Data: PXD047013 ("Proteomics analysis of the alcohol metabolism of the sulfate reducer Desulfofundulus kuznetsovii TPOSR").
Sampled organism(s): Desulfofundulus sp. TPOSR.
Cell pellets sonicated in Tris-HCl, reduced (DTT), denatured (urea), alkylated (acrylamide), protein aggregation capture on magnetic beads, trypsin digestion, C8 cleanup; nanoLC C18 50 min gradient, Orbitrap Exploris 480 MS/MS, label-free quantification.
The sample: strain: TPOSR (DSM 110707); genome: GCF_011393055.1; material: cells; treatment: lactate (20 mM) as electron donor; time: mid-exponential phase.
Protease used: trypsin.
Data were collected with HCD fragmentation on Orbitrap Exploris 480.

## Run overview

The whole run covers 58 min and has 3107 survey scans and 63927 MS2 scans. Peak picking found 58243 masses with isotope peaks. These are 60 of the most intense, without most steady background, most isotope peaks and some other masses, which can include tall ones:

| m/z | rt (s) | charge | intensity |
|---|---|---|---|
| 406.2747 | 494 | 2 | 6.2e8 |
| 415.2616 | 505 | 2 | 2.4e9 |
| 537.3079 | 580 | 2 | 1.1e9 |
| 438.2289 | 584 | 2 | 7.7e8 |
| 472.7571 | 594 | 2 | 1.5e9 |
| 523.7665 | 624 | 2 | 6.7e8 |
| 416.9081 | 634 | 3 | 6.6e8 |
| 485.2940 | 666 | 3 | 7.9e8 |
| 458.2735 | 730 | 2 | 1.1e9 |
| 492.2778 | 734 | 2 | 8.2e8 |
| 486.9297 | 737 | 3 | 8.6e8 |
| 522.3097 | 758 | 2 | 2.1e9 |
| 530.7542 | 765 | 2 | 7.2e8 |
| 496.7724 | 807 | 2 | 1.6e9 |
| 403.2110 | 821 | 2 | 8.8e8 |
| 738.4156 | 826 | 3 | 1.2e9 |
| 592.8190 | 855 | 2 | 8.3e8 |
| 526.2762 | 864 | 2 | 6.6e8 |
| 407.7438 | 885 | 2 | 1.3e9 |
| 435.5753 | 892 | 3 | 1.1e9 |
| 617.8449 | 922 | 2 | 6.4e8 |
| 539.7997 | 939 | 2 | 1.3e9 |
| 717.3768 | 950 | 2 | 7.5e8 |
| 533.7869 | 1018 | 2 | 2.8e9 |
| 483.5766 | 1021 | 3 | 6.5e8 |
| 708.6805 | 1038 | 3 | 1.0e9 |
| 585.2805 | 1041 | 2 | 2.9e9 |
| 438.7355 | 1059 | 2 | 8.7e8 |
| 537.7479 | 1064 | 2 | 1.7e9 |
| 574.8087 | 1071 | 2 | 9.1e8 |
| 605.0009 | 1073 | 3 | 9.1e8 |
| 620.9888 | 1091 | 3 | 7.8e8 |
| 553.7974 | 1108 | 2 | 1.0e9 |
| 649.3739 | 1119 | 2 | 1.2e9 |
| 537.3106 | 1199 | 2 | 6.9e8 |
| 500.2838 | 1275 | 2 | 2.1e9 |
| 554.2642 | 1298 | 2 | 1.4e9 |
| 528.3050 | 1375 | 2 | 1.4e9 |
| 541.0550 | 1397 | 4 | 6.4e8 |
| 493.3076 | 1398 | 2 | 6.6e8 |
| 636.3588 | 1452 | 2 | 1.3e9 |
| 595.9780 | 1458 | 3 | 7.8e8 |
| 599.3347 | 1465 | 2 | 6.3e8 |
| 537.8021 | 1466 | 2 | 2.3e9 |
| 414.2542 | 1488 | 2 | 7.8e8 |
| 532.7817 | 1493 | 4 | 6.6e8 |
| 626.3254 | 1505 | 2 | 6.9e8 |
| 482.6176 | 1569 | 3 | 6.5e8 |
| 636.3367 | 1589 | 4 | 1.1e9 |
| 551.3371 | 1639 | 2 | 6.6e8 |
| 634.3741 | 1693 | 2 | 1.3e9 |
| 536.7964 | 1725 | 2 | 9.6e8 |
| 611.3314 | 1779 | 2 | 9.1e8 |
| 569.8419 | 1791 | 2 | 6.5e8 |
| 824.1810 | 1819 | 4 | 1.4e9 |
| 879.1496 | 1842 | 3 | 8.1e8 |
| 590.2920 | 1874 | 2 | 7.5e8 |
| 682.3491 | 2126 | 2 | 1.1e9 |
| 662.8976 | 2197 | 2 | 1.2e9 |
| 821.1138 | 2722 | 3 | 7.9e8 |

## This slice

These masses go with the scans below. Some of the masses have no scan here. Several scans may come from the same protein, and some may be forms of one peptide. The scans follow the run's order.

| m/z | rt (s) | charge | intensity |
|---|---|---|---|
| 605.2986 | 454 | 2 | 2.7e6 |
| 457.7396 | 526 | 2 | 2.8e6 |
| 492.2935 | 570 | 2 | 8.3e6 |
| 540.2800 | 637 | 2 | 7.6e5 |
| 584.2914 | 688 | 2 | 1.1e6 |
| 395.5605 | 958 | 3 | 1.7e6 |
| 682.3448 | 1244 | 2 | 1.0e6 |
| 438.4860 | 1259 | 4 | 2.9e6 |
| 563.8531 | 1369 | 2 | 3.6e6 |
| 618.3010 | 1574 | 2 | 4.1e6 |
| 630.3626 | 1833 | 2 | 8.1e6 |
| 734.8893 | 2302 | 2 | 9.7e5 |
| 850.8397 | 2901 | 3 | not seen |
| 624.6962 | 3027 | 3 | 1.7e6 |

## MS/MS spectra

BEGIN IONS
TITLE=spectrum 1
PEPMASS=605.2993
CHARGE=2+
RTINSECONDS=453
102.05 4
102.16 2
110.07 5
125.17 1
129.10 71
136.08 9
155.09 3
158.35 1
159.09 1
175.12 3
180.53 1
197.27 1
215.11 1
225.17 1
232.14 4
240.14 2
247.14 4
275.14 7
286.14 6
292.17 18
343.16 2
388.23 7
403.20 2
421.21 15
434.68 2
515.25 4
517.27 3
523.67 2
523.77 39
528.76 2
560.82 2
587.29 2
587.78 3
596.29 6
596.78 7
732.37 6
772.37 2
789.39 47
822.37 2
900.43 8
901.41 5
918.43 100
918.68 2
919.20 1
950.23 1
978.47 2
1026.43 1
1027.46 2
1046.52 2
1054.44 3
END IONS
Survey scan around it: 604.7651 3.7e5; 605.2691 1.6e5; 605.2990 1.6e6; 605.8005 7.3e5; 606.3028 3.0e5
Peptide: YKEGQSEGVGR (prob. 99%)
Source protein: Superfamily II DNA or RNA helicase, SNF2 family (SAMN02745219_02392, A0A1M6IPZ6, Desulfofundulus thermosubterraneus)
Annotation:
  918.43 y9+
  789.39 y8+
  523.77 y10++
  292.17 b2+
  421.21 b3+
  136.08 imm(Y)
  900.43 y9-H2O+
  596.78 parent-NH3++
  388.23 y4+
  275.14 b2-NH3+
  732.37 y7+
  596.29 parent-H2O++
  286.14 internal-EGV
  901.41 y9-NH3+
  232.14 y2+
  515.25 y10-NH3++
  175.12 y1+
  517.27 y5+
  403.20 b3-H2O+
  1046.52 y10+
  343.16 internal-EGVG
  587.29 y6-NH3+
  822.37 b7+
  215.11 y2-NH3+

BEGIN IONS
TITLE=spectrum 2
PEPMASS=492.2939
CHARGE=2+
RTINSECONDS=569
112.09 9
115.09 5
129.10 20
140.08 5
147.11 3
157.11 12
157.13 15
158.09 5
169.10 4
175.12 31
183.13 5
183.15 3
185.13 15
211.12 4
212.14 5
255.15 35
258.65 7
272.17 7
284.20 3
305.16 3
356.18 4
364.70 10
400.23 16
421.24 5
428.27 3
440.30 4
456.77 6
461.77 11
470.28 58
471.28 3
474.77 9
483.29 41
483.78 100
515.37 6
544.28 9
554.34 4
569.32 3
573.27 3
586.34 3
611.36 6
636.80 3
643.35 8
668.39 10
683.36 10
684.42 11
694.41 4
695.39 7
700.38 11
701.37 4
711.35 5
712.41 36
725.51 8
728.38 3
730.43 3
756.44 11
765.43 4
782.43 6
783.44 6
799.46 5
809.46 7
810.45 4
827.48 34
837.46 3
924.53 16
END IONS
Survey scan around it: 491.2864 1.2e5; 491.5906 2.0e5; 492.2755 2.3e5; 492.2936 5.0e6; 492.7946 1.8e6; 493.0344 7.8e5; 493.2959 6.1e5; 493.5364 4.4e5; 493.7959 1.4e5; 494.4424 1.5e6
Peptide: RALVNGTPR (prob. 99%)
Source protein: Large ribosomal subunit protein bL28 (rpmB, A0A1M6KG55, Desulfofundulus thermosubterraneus)
Annotation:
  483.78 parent-NH3++
  483.29 parent-H2O++
  712.41 b7+
  255.15 y2-NH3+
  827.48 y8+
  175.12 y1+
  157.13 internal-AL-CO
  185.13 internal-AL
  157.11 y1-H2O+
  756.44 y7+
  684.42 a7+
  112.09 imm(R-NH3)
  544.28 y5+
  643.35 y6+
  272.17 y2+
  809.46 b8+
  695.39 b7-NH3+
  611.36 b6+
  212.14 b4-NH3++
  158.09 y1-NH3+
  440.30 b4+
  810.45 y8-NH3+
  694.41 b7-H2O+
  211.12 b2-NH3+
  554.34 b5+
  284.20 internal-ALV

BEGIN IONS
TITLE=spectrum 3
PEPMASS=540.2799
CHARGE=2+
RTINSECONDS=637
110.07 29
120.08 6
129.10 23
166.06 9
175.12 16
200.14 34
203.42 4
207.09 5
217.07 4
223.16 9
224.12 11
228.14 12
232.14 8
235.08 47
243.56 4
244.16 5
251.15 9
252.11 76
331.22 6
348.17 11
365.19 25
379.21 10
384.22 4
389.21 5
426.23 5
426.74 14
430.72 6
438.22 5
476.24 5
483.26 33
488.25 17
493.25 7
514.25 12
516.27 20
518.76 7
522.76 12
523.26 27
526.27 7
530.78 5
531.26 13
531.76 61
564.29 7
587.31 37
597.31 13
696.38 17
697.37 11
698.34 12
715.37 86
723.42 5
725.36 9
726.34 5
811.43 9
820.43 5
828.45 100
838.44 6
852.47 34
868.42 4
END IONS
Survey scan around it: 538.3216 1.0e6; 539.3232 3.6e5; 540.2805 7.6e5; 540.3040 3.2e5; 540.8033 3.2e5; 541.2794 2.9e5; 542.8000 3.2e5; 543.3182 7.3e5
Peptide: NHLQAHFGR (prob. 99%)
Source protein: Superfamily II DNA or RNA helicase, SNF2 family (SAMN02745219_02392, A0A1M6IPZ6, Desulfofundulus thermosubterraneus)
Annotation:
  828.45 y7+
  715.37 y6+
  252.11 b2+
  531.76 parent-NH3++
  235.08 b2-NH3+
  587.31 y5+
  483.26 y8++
  110.07 imm(H)
  365.19 b3+
  516.27 y4+
  175.12 y1+
  698.34 y6-NH3+
  348.17 b3-NH3+
  224.12 a2+
  379.21 y3+
  251.15 internal-HL
  223.16 internal-HL-CO
  232.14 y2+
  493.25 b4+
  564.29 b5+
  120.08 imm(F)
Another precursor seems to contribute: NIGVVAHGGAGK [z=2] - b2+ 228.14, b4+ 384.22, y7+ 597.31, y8+ 696.38, y10+ 852.47

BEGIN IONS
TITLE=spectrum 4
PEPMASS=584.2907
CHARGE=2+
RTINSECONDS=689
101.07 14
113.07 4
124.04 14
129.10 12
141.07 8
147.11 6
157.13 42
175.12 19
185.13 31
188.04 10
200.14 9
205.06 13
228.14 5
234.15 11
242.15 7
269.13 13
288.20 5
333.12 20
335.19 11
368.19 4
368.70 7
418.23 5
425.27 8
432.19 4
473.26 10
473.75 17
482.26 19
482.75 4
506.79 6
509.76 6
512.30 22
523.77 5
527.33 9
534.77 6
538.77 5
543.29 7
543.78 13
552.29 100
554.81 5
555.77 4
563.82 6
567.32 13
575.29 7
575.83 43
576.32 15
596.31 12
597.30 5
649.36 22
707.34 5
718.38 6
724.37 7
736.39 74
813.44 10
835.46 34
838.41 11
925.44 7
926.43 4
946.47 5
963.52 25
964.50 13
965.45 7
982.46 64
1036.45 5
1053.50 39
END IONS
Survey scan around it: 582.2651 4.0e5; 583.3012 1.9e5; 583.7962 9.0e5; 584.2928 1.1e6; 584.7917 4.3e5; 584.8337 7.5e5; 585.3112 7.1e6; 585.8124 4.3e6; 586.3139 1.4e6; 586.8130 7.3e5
Peptide: GM[+15.9949]QVSHSHIR (prob. 99%)
Source protein: Large ribosomal subunit protein bL28 (rpmB, A0A1M6KG55, Desulfofundulus thermosubterraneus)
Annotation:
  552.29 parent-CH4SO++
  736.39 y6+
  835.46 y7+
  963.52 y8+
  649.36 y5+
  512.30 y4+
  333.12 b3+
  175.12 y1+
  482.26 y8++
  473.75 y8-NH3++
  101.07 imm(Q)
  205.06 b2+
  269.13 b3-CH4SO+
  473.26 y8-H2O++
  141.07 b2-CH4SO+
  425.27 y3+
  575.29 parent-H2O++
  368.70 y6++
  718.38 y6-H2O+
  288.20 y2+
  418.23 y7++
  432.19 b4+
  555.77 y9++

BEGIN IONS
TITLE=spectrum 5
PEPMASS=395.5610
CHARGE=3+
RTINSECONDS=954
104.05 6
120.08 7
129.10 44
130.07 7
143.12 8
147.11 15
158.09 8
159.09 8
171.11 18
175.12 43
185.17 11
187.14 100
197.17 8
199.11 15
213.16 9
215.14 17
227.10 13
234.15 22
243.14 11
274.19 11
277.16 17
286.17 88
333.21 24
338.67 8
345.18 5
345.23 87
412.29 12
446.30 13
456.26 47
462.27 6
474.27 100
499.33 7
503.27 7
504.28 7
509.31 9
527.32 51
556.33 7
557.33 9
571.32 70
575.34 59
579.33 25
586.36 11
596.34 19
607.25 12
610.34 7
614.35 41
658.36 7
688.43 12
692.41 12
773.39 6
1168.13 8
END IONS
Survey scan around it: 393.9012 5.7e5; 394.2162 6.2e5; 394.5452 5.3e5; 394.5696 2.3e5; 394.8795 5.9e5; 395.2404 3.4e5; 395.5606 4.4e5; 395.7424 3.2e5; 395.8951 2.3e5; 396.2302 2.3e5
Peptide: unknown

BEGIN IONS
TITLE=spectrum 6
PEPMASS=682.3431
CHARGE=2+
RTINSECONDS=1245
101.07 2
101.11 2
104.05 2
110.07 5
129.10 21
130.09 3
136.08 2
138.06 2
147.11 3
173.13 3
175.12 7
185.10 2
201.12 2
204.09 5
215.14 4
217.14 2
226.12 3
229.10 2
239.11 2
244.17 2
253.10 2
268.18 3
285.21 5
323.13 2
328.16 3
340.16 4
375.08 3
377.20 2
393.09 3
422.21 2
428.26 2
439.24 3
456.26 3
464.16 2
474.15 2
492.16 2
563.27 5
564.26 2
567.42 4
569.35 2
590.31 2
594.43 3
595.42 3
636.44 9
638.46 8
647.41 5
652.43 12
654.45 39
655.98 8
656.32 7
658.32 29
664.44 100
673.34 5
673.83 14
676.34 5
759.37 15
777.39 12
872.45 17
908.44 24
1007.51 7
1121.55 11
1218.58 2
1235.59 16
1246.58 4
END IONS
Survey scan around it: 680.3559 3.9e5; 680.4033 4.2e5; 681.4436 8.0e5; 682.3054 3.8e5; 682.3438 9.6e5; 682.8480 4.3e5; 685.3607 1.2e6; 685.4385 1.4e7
Peptide: KNNVMTLGEAMR (prob. 90%)
Source protein: Superfamily II DNA or RNA helicase, SNF2 family (SAMN02745219_02392, A0A1M6IPZ6, Desulfofundulus thermosubterraneus)
Annotation:
  908.44 y8+
  1235.59 y11+
  673.83 parent-NH3++
  777.39 y7+
  1121.55 y10+
  175.12 y1+
  1007.51 y9+
  563.27 y5+
  676.34 y6+
  673.34 parent-H2O++
  340.16 b3-NH3+
  328.16 internal-NNV
  439.24 b4-NH3+
  456.26 b4+
  226.12 b2-NH3+
  101.11 a1+
  104.05 imm(M)
  1218.58 y11-NH3+
  428.26 a4+
  377.20 y3+

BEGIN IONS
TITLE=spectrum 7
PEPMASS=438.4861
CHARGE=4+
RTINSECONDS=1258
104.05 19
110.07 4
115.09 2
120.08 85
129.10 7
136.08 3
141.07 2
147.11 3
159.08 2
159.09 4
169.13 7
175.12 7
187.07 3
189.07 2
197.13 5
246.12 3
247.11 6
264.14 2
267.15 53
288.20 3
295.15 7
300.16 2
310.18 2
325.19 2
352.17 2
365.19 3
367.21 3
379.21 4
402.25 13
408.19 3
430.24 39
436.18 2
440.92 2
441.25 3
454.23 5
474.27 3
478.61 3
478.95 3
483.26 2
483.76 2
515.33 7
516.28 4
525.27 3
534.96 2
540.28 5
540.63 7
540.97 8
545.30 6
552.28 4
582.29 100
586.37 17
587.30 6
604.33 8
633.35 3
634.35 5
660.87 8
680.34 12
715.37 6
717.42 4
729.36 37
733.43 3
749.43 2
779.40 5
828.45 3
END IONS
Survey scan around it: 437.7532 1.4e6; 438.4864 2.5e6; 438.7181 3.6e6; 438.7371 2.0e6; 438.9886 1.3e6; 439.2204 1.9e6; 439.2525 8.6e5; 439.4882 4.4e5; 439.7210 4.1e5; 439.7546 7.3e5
Against scan 3, this peptide measures about 671.37 Da heavier. Recurring here: scan 3's y1+, y3+, y4+, y5+, y6+, y7+ and y8++.
Peptide: MGEILKNHLQAHFGR (prob. 99%)
Source protein: Superfamily II DNA or RNA helicase, SNF2 family (SAMN02745219_02392, A0A1M6IPZ6, Desulfofundulus thermosubterraneus)
Annotation:
  120.08 imm(F)
  104.05 imm(M)
  540.97 y14+++ M+1
  660.87 y11++
  604.33 y10++
  175.12 y1+
  540.63 y14+++
  715.37 y6+
  587.30 y5+
  540.28 y9++
  516.28 y4+
  110.07 imm(H)
  717.42 y12++
  379.21 y3+
  478.95 y12+++ M+1
  478.61 y12+++
  441.25 y11+++ M+1
  828.45 y7+
  300.16 internal-GEI
  440.92 y11+++
  483.76 y8++ M+1
  189.07 b2+
  483.26 y8++
Another precursor seems to contribute: FFGASGYK [z=2] - y1+ 147.11, b2+ 295.15, y2+ 310.18, b3+ 352.17, y4+ 454.23, y5+ 525.27, y6+ 582.29, y7+ 729.36

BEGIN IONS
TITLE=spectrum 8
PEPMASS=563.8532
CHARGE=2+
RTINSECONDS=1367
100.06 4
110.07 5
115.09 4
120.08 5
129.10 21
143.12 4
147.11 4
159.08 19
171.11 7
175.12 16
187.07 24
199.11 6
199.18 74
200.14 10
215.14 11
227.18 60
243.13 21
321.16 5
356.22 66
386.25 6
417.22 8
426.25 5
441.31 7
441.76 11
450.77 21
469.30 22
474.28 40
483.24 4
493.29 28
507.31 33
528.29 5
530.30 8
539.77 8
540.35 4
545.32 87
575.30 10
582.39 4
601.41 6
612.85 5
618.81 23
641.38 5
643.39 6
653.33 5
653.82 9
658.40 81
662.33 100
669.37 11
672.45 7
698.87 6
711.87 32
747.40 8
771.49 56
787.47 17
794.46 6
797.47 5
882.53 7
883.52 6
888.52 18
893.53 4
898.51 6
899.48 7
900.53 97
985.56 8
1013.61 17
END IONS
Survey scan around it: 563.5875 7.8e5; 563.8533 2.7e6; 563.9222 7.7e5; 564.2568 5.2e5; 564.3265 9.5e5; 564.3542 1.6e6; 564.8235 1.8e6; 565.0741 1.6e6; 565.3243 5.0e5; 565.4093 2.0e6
Peptide: ILELLAGNRK (prob. 99%)
Source protein: Superfamily II DNA or RNA helicase, SNF2 family (SAMN02745219_02392, A0A1M6IPZ6, Desulfofundulus thermosubterraneus)
Annotation:
  900.53 y8+
  545.32 y5+
  658.40 y6+
  199.18 a2+
  356.22 b3+
  227.18 b2+
  771.49 y7+
  474.28 y4+
  507.31 y9++
  469.30 b4+
  129.10 y1-H2O+
  450.77 y8++
  243.13 internal-LE
  1013.61 y9+
  441.76 y8-H2O++
  215.14 internal-LE-CO
  441.31 a4+
  882.53 y8-H2O+
  386.25 y7++
  528.29 y5-NH3+
  641.38 y6-NH3+
  147.11 y1+
  582.39 b5+

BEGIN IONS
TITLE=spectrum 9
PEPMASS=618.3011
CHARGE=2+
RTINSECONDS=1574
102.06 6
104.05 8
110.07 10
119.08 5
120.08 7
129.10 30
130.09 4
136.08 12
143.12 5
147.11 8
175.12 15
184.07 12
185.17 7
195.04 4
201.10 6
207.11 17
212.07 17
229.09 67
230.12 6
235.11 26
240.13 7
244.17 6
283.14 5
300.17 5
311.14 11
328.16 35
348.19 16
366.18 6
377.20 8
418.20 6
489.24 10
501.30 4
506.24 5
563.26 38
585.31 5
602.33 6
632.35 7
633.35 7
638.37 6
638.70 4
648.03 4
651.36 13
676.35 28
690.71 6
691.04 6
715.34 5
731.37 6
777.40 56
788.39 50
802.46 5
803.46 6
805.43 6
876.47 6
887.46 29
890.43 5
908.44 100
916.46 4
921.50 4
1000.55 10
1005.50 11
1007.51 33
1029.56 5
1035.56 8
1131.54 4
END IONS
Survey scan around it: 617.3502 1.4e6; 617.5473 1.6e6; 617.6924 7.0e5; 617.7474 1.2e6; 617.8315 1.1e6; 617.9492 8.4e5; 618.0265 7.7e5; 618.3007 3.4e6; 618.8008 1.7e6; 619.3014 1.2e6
Relative to scan 6, the neutral mass is about 128.08 Da lighter. The peaks in common include that scan's y1+, y3+, y5+, y6+, y7+, y8+ and y9+.
Peptide: NNVMTLGEAMR (prob. 99%)
Source protein: Superfamily II DNA or RNA helicase, SNF2 family (SAMN02745219_02392, A0A1M6IPZ6, Desulfofundulus thermosubterraneus)
Annotation:
  908.44 y8+
  229.09 b2+
  777.40 y7+
  563.26 y5+
  328.16 b3+
  1007.51 y9+
  676.35 y6+
  212.07 b2-NH3+
  175.12 y1+
  311.14 b3-NH3+
  104.05 imm(M)
  377.20 y3+
  201.10 a2+
  102.06 imm(E)
  300.17 a3+
  890.43 y8-H2O+
  506.24 y4+
Another precursor seems to contribute: AYLVGEIAGGER [z=2] - b2+ 235.11, b3+ 348.19, y4+ 418.20, y5+ 489.24, y6+ 602.33, y7+ 731.37, y8+ 788.39, y9+ 887.46, y10+ 1000.55

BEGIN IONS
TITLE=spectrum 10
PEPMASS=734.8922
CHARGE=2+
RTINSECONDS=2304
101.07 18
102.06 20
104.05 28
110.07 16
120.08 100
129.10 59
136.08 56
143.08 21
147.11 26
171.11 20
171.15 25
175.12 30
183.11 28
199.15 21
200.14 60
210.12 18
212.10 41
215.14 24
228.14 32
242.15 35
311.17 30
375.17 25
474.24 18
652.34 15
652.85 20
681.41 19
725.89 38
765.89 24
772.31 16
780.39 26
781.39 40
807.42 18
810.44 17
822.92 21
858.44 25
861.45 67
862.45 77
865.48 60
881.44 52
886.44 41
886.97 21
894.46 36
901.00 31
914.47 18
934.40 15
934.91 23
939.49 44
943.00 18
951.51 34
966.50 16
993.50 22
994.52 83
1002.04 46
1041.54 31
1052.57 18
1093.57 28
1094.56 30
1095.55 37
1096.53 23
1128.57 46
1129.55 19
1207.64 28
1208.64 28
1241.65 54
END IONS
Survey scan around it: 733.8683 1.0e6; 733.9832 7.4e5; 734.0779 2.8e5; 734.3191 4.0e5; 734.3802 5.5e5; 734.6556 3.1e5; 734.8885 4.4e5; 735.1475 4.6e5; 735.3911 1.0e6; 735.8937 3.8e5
Peptide: QVLSFLEDYQVK (prob. 99%)
Source protein: N-acetylmuramoyl-L-alanine amidase (SAMN02745219_03436, A0A1M6MHE5, Desulfofundulus thermosubterraneus)
Annotation:
  120.08 imm(F)
  200.14 a2+
  129.10 y1-H2O+
  136.08 imm(Y)
  1241.65 y10+
  1128.57 y9+
  781.39 y6+
  725.89 parent-H2O++
  1095.55 b9+
  894.46 y7+
  228.14 b2+
  1041.54 y8+
  147.11 y1+
  102.06 imm(E)
  210.12 b2-H2O+
  101.07 a1+
  914.47 b8-H2O+
  652.34 y5+

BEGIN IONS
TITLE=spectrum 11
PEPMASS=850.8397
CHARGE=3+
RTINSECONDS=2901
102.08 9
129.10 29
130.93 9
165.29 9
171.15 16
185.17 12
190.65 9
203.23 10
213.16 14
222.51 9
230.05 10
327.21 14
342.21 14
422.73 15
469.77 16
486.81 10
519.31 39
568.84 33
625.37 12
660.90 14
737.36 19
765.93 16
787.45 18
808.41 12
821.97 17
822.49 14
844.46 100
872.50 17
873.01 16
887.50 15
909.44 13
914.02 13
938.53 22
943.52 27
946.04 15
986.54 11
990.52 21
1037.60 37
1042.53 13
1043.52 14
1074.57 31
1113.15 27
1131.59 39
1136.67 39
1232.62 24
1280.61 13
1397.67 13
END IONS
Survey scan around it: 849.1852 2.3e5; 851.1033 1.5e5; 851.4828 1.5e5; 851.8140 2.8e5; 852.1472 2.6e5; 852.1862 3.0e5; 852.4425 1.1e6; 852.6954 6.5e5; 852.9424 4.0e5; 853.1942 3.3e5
Peptide: no reliable match

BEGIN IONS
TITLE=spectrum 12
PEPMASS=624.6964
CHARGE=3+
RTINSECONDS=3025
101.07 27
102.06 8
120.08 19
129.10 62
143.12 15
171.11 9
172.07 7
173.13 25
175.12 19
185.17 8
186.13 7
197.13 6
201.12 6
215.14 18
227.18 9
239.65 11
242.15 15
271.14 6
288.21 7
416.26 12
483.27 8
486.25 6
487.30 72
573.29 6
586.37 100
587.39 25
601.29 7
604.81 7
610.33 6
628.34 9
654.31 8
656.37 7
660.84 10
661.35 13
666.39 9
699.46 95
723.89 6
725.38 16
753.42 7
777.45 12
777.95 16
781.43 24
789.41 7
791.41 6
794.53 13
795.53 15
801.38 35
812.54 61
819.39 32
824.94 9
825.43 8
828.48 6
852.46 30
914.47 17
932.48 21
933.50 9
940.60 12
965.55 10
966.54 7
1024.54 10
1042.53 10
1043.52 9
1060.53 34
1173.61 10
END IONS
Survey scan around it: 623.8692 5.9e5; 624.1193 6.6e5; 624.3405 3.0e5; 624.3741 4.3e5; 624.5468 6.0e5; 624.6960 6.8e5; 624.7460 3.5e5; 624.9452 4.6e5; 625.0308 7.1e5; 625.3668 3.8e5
Peptide: ELDKDAFLQILVAQLR (prob. 99%)
Source protein: Flagellar basal-body rod modification protein FlgD (SAMN02745219_01580, A0A1M6FWW4, Desulfofundulus thermosubterraneus)
Annotation:
  586.37 y5+
  699.46 y6+
  487.30 y4+
  812.54 y7+
  801.38 b7-H2O+
  1060.53 b9+
  819.39 b7+
  101.07 imm(Q)
  932.48 b8+
  120.08 imm(F)
  175.12 y1+
  215.14 a2+
  914.47 b8-H2O+
  143.12 internal-VA-CO
  242.15 internal-LQ
  940.60 y8+
  416.26 y3+
  1042.53 b9-H2O+
  1173.61 b10+
  171.11 internal-VA
  1043.52 b9-NH3+
  227.18 internal-IL
  102.06 a1+
  654.31 b6-H2O+
  601.29 b5+
  288.21 y2+
  486.25 b4+
  573.29 a5+

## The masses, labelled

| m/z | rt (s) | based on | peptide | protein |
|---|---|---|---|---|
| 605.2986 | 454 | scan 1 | YKEGQSEGVGR | Superfamily II DNA or RNA helicase, SNF2 family (A0A1M6IPZ6) |
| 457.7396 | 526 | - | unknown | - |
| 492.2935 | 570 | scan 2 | RALVNGTPR | rpmB |
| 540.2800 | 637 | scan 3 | NHLQAHFGR | Superfamily II DNA or RNA helicase, SNF2 family (A0A1M6IPZ6) |
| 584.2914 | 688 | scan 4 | GM[+15.9949]QVSHSHIR | rpmB |
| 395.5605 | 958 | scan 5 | unknown | - |
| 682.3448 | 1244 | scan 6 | KNNVMTLGEAMR | Superfamily II DNA or RNA helicase, SNF2 family (A0A1M6IPZ6) |
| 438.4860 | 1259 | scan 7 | MGEILKNHLQAHFGR | Superfamily II DNA or RNA helicase, SNF2 family (A0A1M6IPZ6) |
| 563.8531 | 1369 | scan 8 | ILELLAGNRK | Superfamily II DNA or RNA helicase, SNF2 family (A0A1M6IPZ6) |
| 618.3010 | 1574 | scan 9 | NNVMTLGEAMR | Superfamily II DNA or RNA helicase, SNF2 family (A0A1M6IPZ6) |
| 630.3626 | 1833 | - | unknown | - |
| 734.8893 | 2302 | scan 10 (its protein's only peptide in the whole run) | QVLSFLEDYQVK | N-acetylmuramoyl-L-alanine amidase (A0A1M6MHE5) (rests on one peptide) |
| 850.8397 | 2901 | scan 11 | unknown | - |
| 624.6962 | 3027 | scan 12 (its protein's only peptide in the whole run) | ELDKDAFLQILVAQLR | Flagellar basal-body rod modification protein FlgD (A0A1M6FWW4) (rests on one peptide) |

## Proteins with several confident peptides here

- Scans 1, 3, 6, 7, 8 and 9: 6 peptides of Superfamily II DNA or RNA helicase, SNF2 family (SAMN02745219_02392, A0A1M6IPZ6, Desulfofundulus thermosubterraneus). These scans cover residues 436-446, 501-521 and 899-913 of its 1049 residues.
- Scans 2 and 4: 2 peptides of Large ribosomal subunit protein bL28 (rpmB, A0A1M6KG55, Desulfofundulus thermosubterraneus). These scans cover residues 15-24 and 37-45 of its 63 residues.